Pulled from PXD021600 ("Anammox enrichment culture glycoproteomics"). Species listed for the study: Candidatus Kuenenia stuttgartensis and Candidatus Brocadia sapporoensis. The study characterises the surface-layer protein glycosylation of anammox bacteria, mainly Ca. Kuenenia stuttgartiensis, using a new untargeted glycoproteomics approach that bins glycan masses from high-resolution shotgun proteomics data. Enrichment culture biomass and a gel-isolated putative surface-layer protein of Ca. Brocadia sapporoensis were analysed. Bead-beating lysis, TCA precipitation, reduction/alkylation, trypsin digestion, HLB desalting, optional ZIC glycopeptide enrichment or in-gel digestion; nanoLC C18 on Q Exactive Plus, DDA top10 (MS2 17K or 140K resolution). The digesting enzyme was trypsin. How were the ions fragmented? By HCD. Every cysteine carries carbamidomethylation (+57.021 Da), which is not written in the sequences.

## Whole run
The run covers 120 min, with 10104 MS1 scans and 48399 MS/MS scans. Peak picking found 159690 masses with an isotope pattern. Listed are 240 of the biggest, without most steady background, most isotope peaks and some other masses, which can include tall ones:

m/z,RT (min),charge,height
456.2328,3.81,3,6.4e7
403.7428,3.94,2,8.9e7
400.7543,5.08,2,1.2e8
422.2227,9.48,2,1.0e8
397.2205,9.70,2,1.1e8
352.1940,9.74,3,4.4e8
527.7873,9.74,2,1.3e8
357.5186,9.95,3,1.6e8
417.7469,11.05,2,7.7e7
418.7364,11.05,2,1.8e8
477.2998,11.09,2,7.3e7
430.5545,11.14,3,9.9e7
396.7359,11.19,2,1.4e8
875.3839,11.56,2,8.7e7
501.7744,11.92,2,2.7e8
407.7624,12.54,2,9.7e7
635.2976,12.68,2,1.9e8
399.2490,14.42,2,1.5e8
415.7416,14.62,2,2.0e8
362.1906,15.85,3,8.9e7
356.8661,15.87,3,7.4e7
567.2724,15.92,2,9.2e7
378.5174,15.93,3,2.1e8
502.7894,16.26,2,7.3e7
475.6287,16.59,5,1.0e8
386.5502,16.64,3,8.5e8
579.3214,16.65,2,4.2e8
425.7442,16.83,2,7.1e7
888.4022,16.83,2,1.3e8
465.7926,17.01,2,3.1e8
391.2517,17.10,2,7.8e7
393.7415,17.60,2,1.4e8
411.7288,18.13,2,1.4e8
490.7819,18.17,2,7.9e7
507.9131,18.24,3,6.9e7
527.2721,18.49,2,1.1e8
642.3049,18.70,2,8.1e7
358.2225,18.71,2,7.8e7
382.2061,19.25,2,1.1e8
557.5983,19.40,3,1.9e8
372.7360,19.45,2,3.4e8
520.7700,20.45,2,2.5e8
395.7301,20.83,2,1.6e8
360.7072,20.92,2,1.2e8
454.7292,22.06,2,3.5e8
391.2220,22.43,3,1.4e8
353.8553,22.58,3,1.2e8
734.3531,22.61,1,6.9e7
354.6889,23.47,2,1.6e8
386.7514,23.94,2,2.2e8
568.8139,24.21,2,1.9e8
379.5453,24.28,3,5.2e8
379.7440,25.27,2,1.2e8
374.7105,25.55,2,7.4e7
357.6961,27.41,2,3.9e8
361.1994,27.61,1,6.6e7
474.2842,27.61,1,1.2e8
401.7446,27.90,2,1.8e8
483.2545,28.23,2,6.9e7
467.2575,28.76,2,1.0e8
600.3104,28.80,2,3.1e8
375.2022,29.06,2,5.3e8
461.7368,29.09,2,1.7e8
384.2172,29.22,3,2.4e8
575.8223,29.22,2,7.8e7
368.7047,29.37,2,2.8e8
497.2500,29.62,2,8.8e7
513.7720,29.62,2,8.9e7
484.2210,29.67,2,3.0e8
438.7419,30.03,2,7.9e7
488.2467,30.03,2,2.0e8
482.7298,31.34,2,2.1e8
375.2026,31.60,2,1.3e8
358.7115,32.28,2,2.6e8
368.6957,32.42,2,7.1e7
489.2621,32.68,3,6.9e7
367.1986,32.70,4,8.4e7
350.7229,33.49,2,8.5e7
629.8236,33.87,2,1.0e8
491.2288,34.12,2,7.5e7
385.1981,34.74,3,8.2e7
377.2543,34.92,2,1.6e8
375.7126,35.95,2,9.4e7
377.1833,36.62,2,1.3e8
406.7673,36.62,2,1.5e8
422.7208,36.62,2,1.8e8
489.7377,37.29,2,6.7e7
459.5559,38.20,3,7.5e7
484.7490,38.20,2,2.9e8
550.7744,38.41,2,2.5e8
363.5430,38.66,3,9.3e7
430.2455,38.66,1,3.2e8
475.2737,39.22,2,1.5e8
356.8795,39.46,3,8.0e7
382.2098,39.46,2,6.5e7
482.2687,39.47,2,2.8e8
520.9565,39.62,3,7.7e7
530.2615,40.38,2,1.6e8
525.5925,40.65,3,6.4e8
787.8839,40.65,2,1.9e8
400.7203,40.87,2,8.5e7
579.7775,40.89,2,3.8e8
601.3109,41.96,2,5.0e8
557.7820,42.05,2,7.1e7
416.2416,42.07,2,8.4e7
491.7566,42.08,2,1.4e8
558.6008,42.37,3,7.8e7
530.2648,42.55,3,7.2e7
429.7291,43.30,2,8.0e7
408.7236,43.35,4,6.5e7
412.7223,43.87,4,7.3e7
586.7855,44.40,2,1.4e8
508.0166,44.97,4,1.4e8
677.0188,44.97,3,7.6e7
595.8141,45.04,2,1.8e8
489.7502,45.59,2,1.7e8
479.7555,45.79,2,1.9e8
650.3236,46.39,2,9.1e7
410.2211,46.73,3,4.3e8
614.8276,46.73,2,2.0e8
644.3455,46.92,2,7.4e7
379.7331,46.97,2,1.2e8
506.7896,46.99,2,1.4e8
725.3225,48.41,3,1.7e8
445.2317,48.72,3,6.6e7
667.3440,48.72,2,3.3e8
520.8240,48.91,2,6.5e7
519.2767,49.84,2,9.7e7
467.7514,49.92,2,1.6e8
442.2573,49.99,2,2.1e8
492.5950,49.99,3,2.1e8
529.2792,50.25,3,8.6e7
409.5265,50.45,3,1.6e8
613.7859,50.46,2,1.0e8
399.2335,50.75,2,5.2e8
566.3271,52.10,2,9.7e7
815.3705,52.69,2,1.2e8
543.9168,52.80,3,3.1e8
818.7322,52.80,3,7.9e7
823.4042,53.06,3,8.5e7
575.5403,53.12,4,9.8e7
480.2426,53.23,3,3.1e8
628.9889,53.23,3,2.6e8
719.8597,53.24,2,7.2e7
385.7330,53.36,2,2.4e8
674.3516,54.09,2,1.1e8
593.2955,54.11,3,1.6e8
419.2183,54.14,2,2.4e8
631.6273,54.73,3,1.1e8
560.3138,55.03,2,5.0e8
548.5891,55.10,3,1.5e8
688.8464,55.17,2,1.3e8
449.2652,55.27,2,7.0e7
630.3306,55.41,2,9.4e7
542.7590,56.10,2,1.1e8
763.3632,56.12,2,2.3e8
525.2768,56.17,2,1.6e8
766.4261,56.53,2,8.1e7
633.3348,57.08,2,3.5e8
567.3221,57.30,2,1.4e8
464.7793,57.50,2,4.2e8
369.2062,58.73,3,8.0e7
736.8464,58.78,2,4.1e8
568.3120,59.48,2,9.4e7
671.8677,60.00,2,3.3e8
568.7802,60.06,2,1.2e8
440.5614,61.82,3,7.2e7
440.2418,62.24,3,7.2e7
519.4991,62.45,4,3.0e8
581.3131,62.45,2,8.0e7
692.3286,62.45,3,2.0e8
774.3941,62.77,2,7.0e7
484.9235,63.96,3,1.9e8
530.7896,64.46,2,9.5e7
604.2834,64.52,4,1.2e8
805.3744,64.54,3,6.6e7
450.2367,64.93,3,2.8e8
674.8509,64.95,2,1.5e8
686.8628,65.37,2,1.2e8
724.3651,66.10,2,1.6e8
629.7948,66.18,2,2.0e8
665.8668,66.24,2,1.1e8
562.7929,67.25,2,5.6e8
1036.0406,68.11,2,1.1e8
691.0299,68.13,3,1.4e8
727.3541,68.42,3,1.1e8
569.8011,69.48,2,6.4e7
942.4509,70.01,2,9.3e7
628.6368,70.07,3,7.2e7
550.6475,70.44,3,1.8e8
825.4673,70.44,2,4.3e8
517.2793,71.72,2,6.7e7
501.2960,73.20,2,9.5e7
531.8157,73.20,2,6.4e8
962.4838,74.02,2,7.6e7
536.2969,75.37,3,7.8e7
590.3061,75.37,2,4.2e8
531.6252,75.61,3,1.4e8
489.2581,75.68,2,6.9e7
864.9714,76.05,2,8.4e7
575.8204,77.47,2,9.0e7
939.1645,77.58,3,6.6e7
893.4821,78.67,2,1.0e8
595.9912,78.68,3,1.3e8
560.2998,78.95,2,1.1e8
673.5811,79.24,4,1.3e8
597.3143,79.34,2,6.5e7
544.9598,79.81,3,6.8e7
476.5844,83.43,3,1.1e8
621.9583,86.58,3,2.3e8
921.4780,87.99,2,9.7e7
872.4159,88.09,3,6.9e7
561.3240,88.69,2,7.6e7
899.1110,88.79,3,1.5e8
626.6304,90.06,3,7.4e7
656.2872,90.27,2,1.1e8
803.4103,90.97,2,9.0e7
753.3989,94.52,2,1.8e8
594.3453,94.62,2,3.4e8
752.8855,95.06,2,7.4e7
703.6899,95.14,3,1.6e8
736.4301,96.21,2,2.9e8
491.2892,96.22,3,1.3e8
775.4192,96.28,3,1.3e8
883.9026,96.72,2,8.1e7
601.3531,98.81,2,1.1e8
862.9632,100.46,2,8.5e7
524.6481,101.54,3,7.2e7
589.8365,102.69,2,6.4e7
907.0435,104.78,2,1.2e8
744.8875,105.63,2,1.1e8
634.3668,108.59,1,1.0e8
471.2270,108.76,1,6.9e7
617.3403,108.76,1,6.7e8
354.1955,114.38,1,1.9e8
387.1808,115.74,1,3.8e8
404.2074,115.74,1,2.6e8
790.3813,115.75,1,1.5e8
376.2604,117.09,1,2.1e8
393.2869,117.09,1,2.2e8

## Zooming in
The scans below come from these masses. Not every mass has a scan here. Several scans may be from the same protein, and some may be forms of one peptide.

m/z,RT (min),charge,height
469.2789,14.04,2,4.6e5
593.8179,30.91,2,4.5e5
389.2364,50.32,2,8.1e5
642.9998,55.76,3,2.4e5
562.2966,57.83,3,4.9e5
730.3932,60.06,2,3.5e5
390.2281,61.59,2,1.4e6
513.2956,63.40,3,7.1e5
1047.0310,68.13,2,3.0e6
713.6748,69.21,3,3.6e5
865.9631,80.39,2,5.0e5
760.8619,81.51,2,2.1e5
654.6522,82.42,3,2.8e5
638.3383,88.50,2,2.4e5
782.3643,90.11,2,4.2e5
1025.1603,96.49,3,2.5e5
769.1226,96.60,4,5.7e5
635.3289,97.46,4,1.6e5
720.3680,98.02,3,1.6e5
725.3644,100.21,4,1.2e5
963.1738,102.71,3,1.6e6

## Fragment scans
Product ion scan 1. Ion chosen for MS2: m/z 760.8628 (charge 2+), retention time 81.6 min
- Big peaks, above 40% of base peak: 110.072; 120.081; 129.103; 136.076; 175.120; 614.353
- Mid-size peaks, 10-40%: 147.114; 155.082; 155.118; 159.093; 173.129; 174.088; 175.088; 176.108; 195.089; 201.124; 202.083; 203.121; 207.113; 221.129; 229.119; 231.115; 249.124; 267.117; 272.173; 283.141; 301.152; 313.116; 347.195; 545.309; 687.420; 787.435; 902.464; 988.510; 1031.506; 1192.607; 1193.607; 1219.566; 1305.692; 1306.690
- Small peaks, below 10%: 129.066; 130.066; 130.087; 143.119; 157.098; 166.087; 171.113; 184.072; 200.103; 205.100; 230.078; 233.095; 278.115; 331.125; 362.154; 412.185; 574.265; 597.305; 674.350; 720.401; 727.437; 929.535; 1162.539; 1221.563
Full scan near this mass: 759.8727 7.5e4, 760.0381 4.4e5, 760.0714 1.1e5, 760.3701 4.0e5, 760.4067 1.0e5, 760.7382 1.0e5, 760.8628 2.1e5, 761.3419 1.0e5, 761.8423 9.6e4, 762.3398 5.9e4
Peptide matches: {"NSVGMEDLEAAIDR as its M+1 isotope": "high"}
Protein: ATP-dependent zinc metalloprotease FtsH (ftsH, Q1Q1F6, Kuenenia stuttgartiensis)
Interpreted peaks:
  175.12 y1
  1219.57 y11
  202.08 b2
  283.14 b3-H2O
  902.46 y8
  1031.51 y9
  787.44 y7
  545.31 y5
  174.09 a2
  301.15 b3
  674.35 y6
  1162.54 y10
  184.07 b2-H2O

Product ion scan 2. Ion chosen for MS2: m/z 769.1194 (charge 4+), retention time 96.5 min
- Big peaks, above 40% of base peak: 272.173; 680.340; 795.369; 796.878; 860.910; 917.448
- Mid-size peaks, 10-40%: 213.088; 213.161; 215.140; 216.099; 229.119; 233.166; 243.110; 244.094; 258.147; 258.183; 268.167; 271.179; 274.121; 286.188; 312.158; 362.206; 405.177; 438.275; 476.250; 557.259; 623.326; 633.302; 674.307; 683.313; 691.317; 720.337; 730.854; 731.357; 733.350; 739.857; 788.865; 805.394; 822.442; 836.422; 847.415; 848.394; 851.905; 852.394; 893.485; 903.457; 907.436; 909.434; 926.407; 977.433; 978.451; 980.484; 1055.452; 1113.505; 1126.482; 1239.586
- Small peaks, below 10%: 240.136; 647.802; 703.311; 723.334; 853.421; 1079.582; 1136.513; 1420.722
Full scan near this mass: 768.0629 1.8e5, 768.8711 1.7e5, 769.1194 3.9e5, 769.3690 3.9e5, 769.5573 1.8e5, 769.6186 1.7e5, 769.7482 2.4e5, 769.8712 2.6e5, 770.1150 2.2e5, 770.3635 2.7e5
Peptide matches: {"GAGLGGGHDEREQTLNQLLAEMDGFNSQK as its M+1 isotope": "high"}
Protein: ATP-dependent zinc metalloprotease FtsH (ftsH, Q1Q1F6, Kuenenia stuttgartiensis)
Interpreted peaks:
  860.91 b17(2+)
  796.88 b16(2+)
  917.45 b18(2+)
  680.34 y6
  795.37 y7
  1126.48 y10
  926.41 y8
  739.86 b15(2+)
  1055.45 y9
  683.31 b14(2+)
  362.21 y3
  215.14 internal TL
  476.25 y4
  852.39 b17-NH3(2+)
  216.10 internal SQ
  1239.59 y11
  731.36 b15-H2O(2+) 13C
  851.91 b17-H2O(2+)
  312.16 y5(2+)
  623.33 y5
  243.11 internal NQ
  258.15 y2-NH3
  674.31 b14-H2O(2+)
  730.85 b15-H2O(2+)
  1136.51 b12

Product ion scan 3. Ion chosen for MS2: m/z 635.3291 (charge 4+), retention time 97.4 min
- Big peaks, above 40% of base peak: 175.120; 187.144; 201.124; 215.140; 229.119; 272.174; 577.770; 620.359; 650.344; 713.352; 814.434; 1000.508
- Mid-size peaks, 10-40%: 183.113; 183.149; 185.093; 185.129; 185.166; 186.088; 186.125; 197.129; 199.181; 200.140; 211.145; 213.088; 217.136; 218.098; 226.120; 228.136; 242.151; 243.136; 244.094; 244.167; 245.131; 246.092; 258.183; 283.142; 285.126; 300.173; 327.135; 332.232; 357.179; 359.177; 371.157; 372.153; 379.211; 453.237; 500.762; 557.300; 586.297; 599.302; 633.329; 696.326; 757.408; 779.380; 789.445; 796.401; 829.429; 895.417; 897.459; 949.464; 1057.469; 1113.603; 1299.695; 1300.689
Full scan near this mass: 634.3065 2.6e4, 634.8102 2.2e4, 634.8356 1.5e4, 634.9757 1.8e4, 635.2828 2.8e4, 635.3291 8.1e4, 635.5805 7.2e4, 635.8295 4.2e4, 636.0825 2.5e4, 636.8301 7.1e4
Peptide matches: {"IDLQENPANMIWLWGHGYRPK": "high"}
Protein: 2,3-bisphosphoglycerate-independent phosphoglycerate mutase (ppd, Q1Q4Z5, Kuenenia stuttgartiensis)
Interpreted peaks:
  201.12 a2
  1000.51 y8
  814.43 y7
  713.35 b6
  229.12 b2
  650.34 y10(2+)
  620.36 y5
  283.14 internal NPA
  1113.60 y9
  1300.69 y10 13C
  500.76 y8(2+)
  359.18 internal NMI
  696.33 b6-NH3
  757.41 y6
  1299.70 y10
  557.30 y9(2+)
  357.18 internal DLQ
  244.17 y2
  829.43 y13(2+)
  379.21 y6(2+)
  453.24 b4-NH3
  372.15 internal QEN
  599.30 b5

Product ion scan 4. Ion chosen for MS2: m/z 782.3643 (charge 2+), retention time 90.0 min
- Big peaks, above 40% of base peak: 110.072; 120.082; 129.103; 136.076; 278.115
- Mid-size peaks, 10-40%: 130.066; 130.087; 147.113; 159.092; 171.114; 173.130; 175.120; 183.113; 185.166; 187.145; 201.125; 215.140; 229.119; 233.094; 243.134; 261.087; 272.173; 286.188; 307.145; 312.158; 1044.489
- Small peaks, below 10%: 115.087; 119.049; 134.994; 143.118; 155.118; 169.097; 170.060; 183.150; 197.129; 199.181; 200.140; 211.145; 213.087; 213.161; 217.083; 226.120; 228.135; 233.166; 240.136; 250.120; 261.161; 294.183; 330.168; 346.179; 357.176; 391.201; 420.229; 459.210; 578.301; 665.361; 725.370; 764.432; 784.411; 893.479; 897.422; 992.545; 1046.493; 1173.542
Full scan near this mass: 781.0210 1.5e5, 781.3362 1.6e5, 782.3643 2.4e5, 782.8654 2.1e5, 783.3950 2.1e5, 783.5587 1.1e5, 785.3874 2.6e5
Peptide matches: {"YNLEFGDFGTLCK": "high"}
Protein: VWFA domain-containing protein (KsCSTR_03400, Q1PXY1, Kuenenia stuttgartiensis)
Interpreted peaks:
  136.08 imm(Y)
  120.08 imm(F)
  129.10 y1-H2O
  278.12 b2
  147.11 y1
  130.09 y1-NH3
  307.15 y2
  1044.49 y9
  261.09 b2-NH3
  420.23 y3
  250.12 a2
  897.42 y8
  725.37 y6
  391.20 b3
  1173.54 y10
  578.30 y5

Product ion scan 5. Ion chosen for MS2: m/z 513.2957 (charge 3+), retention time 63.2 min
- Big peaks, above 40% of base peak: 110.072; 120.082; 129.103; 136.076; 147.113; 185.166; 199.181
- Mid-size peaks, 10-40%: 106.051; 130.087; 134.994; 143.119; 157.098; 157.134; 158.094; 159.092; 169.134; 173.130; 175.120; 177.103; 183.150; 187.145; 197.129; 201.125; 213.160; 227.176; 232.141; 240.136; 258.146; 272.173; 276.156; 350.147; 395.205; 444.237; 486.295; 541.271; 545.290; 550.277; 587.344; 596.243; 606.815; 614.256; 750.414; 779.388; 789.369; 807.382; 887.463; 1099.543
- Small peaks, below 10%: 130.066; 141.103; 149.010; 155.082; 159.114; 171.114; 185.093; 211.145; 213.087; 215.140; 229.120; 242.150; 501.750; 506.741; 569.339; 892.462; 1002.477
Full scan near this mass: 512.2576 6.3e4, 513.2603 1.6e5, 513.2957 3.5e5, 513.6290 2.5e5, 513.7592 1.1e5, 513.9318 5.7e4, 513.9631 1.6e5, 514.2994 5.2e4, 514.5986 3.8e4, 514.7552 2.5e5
Peptide matches: {"ILVLPDHYTPIEK": "high"}
Protein: 2,3-bisphosphoglycerate-independent phosphoglycerate mutase (ppd, Q1Q4Z5, Kuenenia stuttgartiensis)
Interpreted peaks:
  199.18 a2
  129.10 y1-H2O
  185.17 internal LV-CO
  136.08 imm(Y)
  110.07 imm(H)
  147.11 y1
  550.28 y9(2+)
  227.18 b2
  130.09 y1-NH3
  213.16 internal LV
  258.15 y2-H2O
  486.30 y4
  1099.54 y9
  444.24 y7(2+)
  276.16 y2
  183.15 internal LP-CO
  614.26 internal PDHYT
  587.34 y5
  750.41 y6
  541.27 y9-H2O(2+)
  350.15 internal PDH
  887.46 y7
  606.82 y10(2+)
  211.15 internal LP
  569.34 y5-H2O
  130.07 y2-NH3(2+)
  501.75 y8(2+)
  213.09 internal PD
  185.09 internal PD-CO
  1002.48 y8

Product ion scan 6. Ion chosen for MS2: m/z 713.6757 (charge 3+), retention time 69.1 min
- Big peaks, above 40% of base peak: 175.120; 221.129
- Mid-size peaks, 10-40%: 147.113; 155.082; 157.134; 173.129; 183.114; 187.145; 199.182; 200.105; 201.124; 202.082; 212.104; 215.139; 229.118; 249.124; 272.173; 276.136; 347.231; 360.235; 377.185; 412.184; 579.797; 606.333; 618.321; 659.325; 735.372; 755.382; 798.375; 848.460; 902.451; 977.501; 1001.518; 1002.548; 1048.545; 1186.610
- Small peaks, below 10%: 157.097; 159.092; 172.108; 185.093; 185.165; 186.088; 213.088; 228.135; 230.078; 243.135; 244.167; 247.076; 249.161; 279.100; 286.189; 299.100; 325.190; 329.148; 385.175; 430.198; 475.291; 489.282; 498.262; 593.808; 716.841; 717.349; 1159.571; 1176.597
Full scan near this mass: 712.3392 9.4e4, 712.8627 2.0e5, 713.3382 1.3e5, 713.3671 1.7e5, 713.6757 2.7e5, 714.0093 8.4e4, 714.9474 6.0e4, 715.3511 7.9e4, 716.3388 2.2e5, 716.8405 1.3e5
Peptide matches: {"LDNSIYDMGQVFHEEGKR as its M+1 isotope": "high"}
Protein: VWFA domain-containing protein (KsCSTR_03400, Q1PXY1, Kuenenia stuttgartiensis)
Interpreted peaks:
  175.12 y1
  902.45 y7
  201.12 a2
  755.38 y6
  798.38 y13(2+)
  229.12 b2
  1001.52 y8
  659.33 y11(2+)
  618.32 y5
  412.18 b4-H2O
  1186.61 y10
  360.24 y3
  593.81 y10(2+)
  172.11 y3-NH3(2+)
  430.20 b4
  717.35 y12(2+) 13C
  489.28 y4
  716.84 y12(2+)
  286.19 y2-NH3

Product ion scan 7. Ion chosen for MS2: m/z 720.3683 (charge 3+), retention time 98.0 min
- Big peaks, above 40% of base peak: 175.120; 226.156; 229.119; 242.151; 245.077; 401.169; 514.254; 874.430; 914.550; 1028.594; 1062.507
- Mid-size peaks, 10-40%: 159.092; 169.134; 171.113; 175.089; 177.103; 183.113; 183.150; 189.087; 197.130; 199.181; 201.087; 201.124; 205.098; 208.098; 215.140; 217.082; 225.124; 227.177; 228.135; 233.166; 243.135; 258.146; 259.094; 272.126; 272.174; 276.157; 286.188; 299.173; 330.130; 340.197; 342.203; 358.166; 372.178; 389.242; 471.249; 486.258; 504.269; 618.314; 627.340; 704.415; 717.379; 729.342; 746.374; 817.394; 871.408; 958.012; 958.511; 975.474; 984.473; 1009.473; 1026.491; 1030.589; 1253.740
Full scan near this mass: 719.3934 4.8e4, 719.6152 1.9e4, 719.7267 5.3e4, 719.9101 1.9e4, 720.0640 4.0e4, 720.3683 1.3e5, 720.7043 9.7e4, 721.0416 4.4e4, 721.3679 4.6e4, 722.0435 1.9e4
Peptide matches: {"AAEEIILDEISTGAQNDIEK": "high"}
Protein: ATP-dependent zinc metalloprotease FtsH (ftsH, Q1Q1F6, Kuenenia stuttgartiensis)
Interpreted peaks:
  874.43 y8
  1062.51 y10
  401.17 b4
  514.25 b5
  627.34 b6
  975.47 y9
  618.31 y5
  258.15 y2-H2O
  746.37 y6
  272.13 b3
  471.25 internal ILDE
  372.18 internal EEI
  486.26 y4-H2O
  276.16 y2
  330.13 internal AEE
  504.27 y4
  342.20 internal ILD
  729.34 y6-NH3
  389.24 y3

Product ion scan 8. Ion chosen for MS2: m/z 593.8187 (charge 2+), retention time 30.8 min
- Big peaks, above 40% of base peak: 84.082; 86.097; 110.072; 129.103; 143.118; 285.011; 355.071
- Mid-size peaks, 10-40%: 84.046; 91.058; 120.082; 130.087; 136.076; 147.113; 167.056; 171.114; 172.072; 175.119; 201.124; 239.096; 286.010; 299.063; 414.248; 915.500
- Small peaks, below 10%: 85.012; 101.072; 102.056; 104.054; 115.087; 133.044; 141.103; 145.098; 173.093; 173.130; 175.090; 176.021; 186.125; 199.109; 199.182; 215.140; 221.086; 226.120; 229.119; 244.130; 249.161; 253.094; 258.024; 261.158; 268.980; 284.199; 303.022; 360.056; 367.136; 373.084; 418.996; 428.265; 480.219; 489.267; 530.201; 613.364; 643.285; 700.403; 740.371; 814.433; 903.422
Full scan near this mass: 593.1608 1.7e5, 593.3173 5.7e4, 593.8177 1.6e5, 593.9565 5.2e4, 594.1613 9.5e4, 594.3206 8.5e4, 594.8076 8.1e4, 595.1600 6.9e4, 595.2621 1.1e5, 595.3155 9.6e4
Peptide matches: {"GLLYNHDINK": "high"}
Protein: 2,3-bisphosphoglycerate-independent phosphoglycerate mutase (ppd, Q1Q4Z5, Kuenenia stuttgartiensis)
Interpreted peaks:
  86.10 imm(L/I)
  129.10 y1-H2O
  110.07 imm(H)
  143.12 a2
  84.08 imm(K-NH3)
  136.08 imm(Y)
  171.11 b2
  147.11 y1
  130.09 y1-NH3
  284.20 b3
  367.14 internal NHD
  903.42 y7
  261.16 y2
  244.13 y2-NH3
  530.20 internal YNHD
  740.37 y6
  480.22 internal NHDI
  489.27 y4

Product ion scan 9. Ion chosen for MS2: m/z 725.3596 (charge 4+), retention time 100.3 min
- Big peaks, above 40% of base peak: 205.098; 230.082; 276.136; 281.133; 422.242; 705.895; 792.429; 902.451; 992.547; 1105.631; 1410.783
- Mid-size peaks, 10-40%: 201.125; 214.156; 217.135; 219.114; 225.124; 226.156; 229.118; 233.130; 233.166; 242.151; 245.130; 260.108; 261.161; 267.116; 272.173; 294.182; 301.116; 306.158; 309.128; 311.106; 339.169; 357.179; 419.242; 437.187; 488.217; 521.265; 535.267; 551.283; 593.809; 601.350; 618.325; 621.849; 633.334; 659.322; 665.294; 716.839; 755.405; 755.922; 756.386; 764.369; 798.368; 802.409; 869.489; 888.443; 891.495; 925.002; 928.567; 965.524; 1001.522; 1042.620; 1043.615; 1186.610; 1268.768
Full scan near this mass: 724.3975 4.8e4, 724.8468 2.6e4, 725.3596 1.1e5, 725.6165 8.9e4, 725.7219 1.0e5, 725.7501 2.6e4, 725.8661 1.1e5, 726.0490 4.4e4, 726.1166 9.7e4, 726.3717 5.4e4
Peptide matches: {"GFAIPFKLDNSIYDMGQVFHEEGKR": "fairly high"}
Protein: VWFA domain-containing protein (KsCSTR_03400, Q1PXY1, Kuenenia stuttgartiensis)
Interpreted peaks:
  276.14 b3
  205.10 b2
  902.45 y7
  798.37 y13(2+)
  1001.52 y8
  633.33 b6
  618.33 y5
  1186.61 y10
  659.32 y11(2+)
  716.84 y12(2+)
  593.81 y10(2+)

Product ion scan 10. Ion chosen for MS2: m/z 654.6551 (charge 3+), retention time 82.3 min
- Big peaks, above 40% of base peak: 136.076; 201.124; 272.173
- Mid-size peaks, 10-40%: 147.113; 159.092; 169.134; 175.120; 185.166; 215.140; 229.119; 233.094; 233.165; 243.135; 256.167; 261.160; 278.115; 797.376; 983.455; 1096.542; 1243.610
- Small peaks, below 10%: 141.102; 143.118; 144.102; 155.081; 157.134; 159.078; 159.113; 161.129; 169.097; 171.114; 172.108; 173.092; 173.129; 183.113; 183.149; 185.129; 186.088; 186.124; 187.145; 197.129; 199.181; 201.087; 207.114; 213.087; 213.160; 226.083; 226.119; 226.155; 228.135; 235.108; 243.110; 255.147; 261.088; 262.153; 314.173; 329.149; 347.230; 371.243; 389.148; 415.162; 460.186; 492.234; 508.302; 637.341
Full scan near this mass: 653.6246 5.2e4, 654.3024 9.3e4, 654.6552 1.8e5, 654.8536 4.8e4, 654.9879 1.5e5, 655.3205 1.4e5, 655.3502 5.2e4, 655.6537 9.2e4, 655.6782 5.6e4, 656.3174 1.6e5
Peptide matches: {"YNQAEIFIWCEHVPR": "high"}
Protein: VWFA domain-containing protein (KsCSTR_03400, Q1PXY1, Kuenenia stuttgartiensis)
Interpreted peaks:
  136.08 imm(Y)
  272.17 y2
  175.12 y1
  233.17 internal IF-CO
  983.46 y7
  159.09 imm(W)
  797.38 y6
  215.14 internal EI-CO
  278.12 b2
  243.14 internal EI
  261.16 internal IF
  1096.54 y8
  1243.61 y9
  169.13 internal VP-CO
  508.30 y4
  261.09 b2-NH3
  197.13 internal VP
  637.34 y5
  201.09 internal AE
  243.11 internal NQ
  492.23 y7(2+)
  314.17 internal AEI
  371.24 y3
  389.15 b3-NH3
  186.12 y3(2+)
  255.15 y2-NH3
  173.09 internal AE-CO
  460.19 b4-NH3
  329.15 internal QAE

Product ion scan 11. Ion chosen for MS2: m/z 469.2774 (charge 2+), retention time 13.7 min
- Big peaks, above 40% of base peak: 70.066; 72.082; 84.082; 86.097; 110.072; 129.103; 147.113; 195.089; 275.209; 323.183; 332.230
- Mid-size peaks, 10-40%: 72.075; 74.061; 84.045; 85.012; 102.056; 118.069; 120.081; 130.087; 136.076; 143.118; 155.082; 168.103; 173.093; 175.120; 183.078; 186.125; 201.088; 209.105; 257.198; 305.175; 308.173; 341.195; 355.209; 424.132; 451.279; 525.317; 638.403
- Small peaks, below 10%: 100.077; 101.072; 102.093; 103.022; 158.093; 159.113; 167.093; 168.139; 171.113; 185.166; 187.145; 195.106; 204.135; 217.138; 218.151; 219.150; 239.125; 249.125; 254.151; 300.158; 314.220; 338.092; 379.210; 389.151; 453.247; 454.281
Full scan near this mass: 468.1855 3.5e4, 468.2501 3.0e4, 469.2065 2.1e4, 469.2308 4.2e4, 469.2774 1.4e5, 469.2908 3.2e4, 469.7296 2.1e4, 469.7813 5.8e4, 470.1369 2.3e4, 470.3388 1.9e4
Peptide matches: {"EAVLAVHAK": "high"}
Protein: ATP-dependent zinc metalloprotease FtsH (ftsH, Q1Q1F6, Kuenenia stuttgartiensis)
Interpreted peaks:
  72.08 imm(V)
  86.10 imm(L/I)
  110.07 imm(H)
  129.10 y1-H2O
  84.08 imm(K-NH3)
  147.11 y1
  201.09 b2
  525.32 y5
  173.09 a2
  130.09 y1-NH3
  355.21 y3
  638.40 y6
  84.05 imm(E-H2O)
  102.06 a1
  183.08 b2-H2O
  308.17 internal AVH
  379.21 internal AVHA
  218.15 y2
  300.16 b3
  454.28 y4

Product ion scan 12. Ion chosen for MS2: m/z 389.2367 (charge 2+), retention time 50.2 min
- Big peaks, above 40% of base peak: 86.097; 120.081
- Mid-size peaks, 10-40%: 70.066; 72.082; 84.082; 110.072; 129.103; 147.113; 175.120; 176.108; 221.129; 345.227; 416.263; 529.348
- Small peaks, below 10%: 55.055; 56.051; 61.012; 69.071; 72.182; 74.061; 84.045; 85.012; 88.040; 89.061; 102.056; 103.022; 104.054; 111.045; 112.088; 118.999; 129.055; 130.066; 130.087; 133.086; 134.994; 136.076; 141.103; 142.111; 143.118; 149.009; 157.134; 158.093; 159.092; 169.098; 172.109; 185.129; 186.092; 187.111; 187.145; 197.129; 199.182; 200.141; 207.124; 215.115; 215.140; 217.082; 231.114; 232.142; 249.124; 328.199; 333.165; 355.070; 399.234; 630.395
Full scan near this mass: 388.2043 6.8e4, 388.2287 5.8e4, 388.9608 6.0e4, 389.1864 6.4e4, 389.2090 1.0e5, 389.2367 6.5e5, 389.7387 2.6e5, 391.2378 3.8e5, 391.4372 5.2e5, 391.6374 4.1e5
Peptide matches: {"FTIALGR": "high"}
Protein: Putative restriction endonuclease domain-containing protein (kustc0660, Q1PVZ9, Kuenenia stuttgartiensis)
Interpreted peaks:
  120.08 imm(F)
  86.10 imm(L/I)
  416.26 y4
  529.35 y5
  221.13 a2
  175.12 y1
  345.23 y3
  187.15 internal TI-CO
  231.11 b2-H2O
  185.13 internal IA
  249.12 b2
  215.12 y2-NH3
  630.40 y6
  232.14 y2
  74.06 imm(T)
  157.13 internal IA-CO
  158.09 y1-NH3
  112.09 imm(R-NH3)
  215.14 internal TI
  197.13 internal TI-H2O
  328.20 y3-NH3
  399.23 y4-NH3

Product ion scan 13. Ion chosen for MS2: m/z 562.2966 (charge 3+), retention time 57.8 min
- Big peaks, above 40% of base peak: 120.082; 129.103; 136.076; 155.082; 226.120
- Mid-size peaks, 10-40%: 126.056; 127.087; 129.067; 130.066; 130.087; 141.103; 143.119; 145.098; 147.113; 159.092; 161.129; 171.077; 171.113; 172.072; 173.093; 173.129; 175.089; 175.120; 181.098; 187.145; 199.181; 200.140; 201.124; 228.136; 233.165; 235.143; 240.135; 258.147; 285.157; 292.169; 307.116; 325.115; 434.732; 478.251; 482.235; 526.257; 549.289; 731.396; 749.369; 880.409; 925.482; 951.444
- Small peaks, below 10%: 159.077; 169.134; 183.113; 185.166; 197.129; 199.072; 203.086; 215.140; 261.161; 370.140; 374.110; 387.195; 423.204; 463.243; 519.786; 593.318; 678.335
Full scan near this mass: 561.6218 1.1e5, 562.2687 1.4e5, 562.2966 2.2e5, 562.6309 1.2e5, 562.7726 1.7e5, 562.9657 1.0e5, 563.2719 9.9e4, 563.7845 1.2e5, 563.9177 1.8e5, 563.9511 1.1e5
Peptide matches: {"QSGNIFLGHDLVQEK": "fairly high"}
Protein: ATP-dependent zinc metalloprotease FtsH (ftsH, Q1Q1F6, Kuenenia stuttgartiensis)
Interpreted peaks:
  129.10 y1-H2O
  120.08 imm(F)
  147.11 y1
  285.16 internal GNI
  130.09 y1-NH3
  526.26 b10-H2O(2+)
  482.24 b5-H2O
  731.40 y6
  434.73 y7(2+)
  258.15 y2-H2O
  925.48 y8
  519.79 y9(2+)
  370.14 b4-NH3
  463.24 y8(2+)
  423.20 internal LGHD
  593.32 y10(2+)
  199.07 b2-NH3

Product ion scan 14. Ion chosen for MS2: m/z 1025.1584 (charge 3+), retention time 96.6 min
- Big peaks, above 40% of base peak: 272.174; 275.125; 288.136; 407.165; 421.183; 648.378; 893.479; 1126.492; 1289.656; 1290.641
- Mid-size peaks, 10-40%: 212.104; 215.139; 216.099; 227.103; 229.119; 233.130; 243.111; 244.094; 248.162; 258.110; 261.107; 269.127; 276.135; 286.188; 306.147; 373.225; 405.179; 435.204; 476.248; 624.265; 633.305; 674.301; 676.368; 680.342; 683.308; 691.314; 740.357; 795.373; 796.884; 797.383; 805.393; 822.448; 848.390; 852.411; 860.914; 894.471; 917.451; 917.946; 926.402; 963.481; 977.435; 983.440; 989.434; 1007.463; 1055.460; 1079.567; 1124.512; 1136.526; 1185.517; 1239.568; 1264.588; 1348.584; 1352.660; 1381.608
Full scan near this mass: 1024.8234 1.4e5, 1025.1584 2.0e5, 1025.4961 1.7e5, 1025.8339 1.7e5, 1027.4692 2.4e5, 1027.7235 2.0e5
Peptide matches: {"GAGLGGGHDEREQTLNQLLAEMDGFNSQK as its M+1 isotope": "fairly high"}
Protein: ATP-dependent zinc metalloprotease FtsH (ftsH, Q1Q1F6, Kuenenia stuttgartiensis)
Interpreted peaks:
  1126.49 y10
  797.38 b16(2+) 13C
  1239.57 y11
  1348.58 b14-NH3
  680.34 y6
  860.91 b17(2+)
  917.95 b18(2+) 13C
  796.88 b16(2+)
  926.40 y8
  1136.53 b12
  624.27 b13-NH3(2+)
  917.45 b18(2+)
  1264.59 b13
  1055.46 y9
  674.30 b14-H2O(2+)
  683.31 b14(2+)
  1352.66 y12
  795.37 y7
  1007.46 b11
  852.41 b17-NH3(2+)
  476.25 y4

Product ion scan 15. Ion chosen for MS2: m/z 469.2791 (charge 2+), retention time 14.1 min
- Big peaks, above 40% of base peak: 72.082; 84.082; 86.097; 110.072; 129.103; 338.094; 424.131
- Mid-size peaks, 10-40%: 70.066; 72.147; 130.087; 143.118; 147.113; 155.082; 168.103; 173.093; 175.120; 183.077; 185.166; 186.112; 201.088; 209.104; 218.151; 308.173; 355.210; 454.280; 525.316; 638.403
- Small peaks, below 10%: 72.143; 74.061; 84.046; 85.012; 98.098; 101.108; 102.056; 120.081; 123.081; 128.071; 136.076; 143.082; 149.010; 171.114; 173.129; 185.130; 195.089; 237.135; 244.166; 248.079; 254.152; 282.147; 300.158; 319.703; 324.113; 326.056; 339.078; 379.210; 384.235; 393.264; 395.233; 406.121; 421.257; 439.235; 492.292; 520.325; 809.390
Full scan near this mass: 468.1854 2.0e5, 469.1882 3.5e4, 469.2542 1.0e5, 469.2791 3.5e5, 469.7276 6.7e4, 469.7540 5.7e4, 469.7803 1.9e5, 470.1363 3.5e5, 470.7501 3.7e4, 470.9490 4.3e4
The same precursor as scan 11 and at about the same time. Shared peaks include scan 11's b2, b3, y1, y2, y3, y4, y5 and y6.
Peptide matches: {"EAVLAVHAK": "high"}
Protein: ATP-dependent zinc metalloprotease FtsH (ftsH, Q1Q1F6, Kuenenia stuttgartiensis)
Interpreted peaks:
  72.08 imm(V)
  84.08 imm(K-NH3)
  86.10 imm(L/I)
  129.10 y1-H2O
  110.07 imm(H)
  201.09 b2
  525.32 y5
  173.09 a2
  355.21 y3
  638.40 y6
  308.17 internal AVH
  209.10 internal HA
  143.12 internal AV-CO
  183.08 b2-H2O
  147.11 y1
  130.09 y1-NH3
  454.28 y4
  218.15 y2
  102.06 a1
  421.26 internal LAVH
  171.11 internal AV
  84.05 imm(E-H2O)
  282.15 b3-H2O
  379.21 internal AVHA
  101.11 imm(K)
  300.16 b3
  395.23 b4-H2O
  185.13 internal LA
  237.14 internal VH
  319.70 y6(2+)

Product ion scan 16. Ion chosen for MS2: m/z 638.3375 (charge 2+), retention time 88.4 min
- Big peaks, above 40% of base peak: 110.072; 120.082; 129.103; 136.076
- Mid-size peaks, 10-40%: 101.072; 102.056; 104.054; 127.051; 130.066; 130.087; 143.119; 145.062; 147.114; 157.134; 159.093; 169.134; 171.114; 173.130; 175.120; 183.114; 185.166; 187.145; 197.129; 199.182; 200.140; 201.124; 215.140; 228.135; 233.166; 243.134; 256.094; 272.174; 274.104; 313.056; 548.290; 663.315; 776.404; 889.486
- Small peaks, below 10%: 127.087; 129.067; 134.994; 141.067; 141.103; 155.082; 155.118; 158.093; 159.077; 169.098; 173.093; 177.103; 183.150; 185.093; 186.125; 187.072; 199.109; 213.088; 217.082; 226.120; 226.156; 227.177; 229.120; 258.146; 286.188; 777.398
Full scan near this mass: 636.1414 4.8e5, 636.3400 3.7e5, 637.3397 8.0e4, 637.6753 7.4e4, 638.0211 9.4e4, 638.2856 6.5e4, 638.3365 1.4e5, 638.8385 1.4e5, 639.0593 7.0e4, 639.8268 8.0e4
Peptide matches: {"GSEILIDIMER": "low", "GSEIIIDIMER": "low"}
Protein: 2,3-bisphosphoglycerate-independent phosphoglycerate mutase (ppd, Q1Q4Z5, Kuenenia stuttgartiensis)
Interpreted peaks (best match):
  175.12 y1
  102.06 imm(E)
  256.09 b3-H2O
  548.29 y4
  889.49 y7
  776.40 y6
  274.10 b3
  127.05 b2-H2O
  104.05 imm(M)
  663.32 y5
  145.06 b2
  158.09 y1-NH3

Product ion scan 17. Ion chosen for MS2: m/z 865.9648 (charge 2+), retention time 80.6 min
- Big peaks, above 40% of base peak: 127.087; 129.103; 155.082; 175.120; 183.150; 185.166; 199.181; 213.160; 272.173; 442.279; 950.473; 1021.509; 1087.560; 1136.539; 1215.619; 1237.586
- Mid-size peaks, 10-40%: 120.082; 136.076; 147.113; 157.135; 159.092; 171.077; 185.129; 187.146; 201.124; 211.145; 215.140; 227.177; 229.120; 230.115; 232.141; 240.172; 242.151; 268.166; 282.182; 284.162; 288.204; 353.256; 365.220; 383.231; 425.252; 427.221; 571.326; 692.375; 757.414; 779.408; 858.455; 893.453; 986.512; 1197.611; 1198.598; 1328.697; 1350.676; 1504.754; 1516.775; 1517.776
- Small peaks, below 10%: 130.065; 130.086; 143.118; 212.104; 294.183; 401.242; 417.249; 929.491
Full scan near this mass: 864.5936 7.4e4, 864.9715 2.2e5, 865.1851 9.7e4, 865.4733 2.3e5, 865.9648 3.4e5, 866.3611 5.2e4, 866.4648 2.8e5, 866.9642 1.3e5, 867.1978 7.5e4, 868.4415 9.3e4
Peptide matches: {"IIGPITDAGNSFQELR": "high"}
Protein: 2,3-bisphosphoglycerate-independent phosphoglycerate mutase (ppd, Q1Q4Z5, Kuenenia stuttgartiensis)
Interpreted peaks:
  1237.59 y11
  1021.51 y9
  175.12 y1
  199.18 a2
  1136.54 y10
  950.47 y8
  120.08 imm(F)
  1504.75 y14
  268.17 internal IGP
  288.20 y2
  779.41 y6
  227.18 b2
  1350.68 y12
  692.38 y5
  893.45 y7
  427.22 internal PITD
  417.25 y3
Another precursor seems to contribute: VISTIQTGATWEPLGR (2+, m/z 864.97): b2 213.16, y2 232.14, b4 401.24, y4 442.28, y5 571.33, y7 858.46, y8 929.49, y9 986.51, y10 1087.56, y11 1215.62, y12 1328.70, y14 1516.78

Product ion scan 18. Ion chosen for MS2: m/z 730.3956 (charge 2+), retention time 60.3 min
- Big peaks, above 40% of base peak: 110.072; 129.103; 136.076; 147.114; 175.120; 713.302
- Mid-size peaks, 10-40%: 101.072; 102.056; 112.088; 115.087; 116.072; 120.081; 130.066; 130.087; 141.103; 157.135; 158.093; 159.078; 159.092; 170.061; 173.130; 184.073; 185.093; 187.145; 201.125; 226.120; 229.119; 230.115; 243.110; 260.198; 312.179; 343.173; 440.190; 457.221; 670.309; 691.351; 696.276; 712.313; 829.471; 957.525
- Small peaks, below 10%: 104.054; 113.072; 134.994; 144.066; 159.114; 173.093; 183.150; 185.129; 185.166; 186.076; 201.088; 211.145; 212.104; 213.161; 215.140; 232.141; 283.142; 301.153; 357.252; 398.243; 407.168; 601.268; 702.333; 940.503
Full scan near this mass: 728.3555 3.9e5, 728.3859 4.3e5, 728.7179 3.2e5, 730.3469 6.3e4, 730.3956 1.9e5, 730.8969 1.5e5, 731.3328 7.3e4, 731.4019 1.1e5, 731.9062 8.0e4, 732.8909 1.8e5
Peptide matches: {"GSGTTVQDVNQLLK": "fairly high"}
Protein: Signal recognition particle protein (Ffh, Q1Q248, Kuenenia stuttgartiensis)
Interpreted peaks:
  129.10 y1-H2O
  147.11 y1
  130.09 y1-NH3
  957.53 y8
  101.07 imm(Q)
  184.07 b3-H2O
  260.20 y2
  829.47 y7
  940.50 y8-NH3

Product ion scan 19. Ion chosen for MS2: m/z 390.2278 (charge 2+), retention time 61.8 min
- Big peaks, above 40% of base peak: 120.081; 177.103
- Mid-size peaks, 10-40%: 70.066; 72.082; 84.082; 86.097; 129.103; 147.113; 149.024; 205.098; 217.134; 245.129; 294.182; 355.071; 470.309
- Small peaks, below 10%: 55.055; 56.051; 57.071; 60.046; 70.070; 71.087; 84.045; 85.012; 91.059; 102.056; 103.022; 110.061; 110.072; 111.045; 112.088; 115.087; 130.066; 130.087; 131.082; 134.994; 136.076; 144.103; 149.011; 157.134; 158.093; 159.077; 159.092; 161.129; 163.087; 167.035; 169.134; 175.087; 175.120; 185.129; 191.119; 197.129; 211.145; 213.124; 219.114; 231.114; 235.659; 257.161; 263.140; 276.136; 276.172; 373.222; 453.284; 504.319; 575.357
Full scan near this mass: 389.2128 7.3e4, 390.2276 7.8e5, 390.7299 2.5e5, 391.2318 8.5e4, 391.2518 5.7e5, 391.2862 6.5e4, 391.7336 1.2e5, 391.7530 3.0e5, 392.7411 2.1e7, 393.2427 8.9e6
Peptide matches: unidentified

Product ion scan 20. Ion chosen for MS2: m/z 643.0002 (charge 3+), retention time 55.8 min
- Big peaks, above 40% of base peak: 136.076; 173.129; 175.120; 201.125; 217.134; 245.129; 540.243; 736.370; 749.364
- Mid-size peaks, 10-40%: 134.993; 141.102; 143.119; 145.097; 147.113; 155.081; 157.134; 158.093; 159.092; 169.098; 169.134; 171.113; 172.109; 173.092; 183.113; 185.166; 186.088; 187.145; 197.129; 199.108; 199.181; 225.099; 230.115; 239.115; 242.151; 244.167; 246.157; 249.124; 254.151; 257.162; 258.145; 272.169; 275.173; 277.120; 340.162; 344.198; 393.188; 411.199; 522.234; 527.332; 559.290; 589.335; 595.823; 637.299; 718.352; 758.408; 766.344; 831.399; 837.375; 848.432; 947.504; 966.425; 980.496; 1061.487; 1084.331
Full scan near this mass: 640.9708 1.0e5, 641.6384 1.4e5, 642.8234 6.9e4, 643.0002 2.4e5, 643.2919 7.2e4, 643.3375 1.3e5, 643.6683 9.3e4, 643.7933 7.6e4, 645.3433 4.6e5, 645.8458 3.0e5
Peptide matches: {"THTAEPVPFVVCGSGIQK": "high"}
Protein: 2,3-bisphosphoglycerate-independent phosphoglycerate mutase (ppd, Q1Q4Z5, Kuenenia stuttgartiensis)
Interpreted peaks:
  540.24 b5
  736.37 b7
  749.36 y7
  147.11 y1
  848.43 y8
  239.12 b2
  258.15 y2-NH3
  589.34 y6
  344.20 internal VPF
  947.50 y9
  637.30 b6
  718.35 b7-H2O
  340.16 b3
  522.23 b5-H2O
  275.17 y2
  257.16 y2-H2O
  980.50 b9
  831.40 y8-NH3
  411.20 b4
  393.19 b4-H2O

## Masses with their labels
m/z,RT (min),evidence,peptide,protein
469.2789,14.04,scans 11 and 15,EAVLAVHAK,ftsH
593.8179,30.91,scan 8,GLLYNHDINK,ppd
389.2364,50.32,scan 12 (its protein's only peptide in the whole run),FTIALGR,Putative restriction endonuclease domain-containing protein (Q1PVZ9) (rests on one peptide)
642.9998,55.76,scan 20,THTAEPVPFVVCGSGIQK,ppd
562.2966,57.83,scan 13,QSGNIFLGHDLVQEK,ftsH
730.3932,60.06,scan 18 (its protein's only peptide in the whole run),GSGTTVQDVNQLLK,Ffh (rests on one peptide)
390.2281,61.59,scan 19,unlabelled,-
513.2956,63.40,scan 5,ILVLPDHYTPIEK,ppd
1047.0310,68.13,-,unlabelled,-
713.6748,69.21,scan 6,LDNSIYDMGQVFHEEGKR as its M+1 isotope,VWFA domain-containing protein (Q1PXY1)
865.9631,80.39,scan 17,IIGPITDAGNSFQELR,ppd
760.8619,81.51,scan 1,NSVGMEDLEAAIDR as its M+1 isotope,ftsH
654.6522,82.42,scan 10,YNQAEIFIWCEHVPR,VWFA domain-containing protein (Q1PXY1)
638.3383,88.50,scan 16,GSEILIDIMER (I or L uncertain),ppd
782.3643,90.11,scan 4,YNLEFGDFGTLCK,VWFA domain-containing protein (Q1PXY1)
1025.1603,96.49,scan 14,GAGLGGGHDEREQTLNQLLAEMDGFNSQK as its M+1 isotope,ftsH
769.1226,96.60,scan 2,GAGLGGGHDEREQTLNQLLAEMDGFNSQK as its M+1 isotope,ftsH
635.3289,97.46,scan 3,IDLQENPANMIWLWGHGYRPK,ppd
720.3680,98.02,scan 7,AAEEIILDEISTGAQNDIEK,ftsH
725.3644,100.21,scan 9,GFAIPFKLDNSIYDMGQVFHEEGKR,VWFA domain-containing protein (Q1PXY1)
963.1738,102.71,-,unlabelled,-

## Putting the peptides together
- Scans 1, 2, 7, 11, 13, 14 and 15: 5 peptides of ATP-dependent zinc metalloprotease FtsH (ftsH, Q1Q1F6, Kuenenia stuttgartiensis). These scans cover residues 278-306, 345-353, 395-408, 492-511 and 537-551 of its 623 residues.
- Scans 3, 5, 8, 16, 17 and 20: 6 peptides of 2,3-bisphosphoglycerate-independent phosphoglycerate mutase (ppd, Q1Q4Z5, Kuenenia stuttgartiensis). These scans cover residues 179-189, 192-201, 204-224, 317-345 and 347-364 of its 397 residues.
- Scans 4, 6, 9 and 10: 4 peptides of VWFA domain-containing protein (KsCSTR_03400, Q1PXY1, Kuenenia stuttgartiensis). These scans cover residues 568-582, 635-647 and 657-681 of its 701 residues.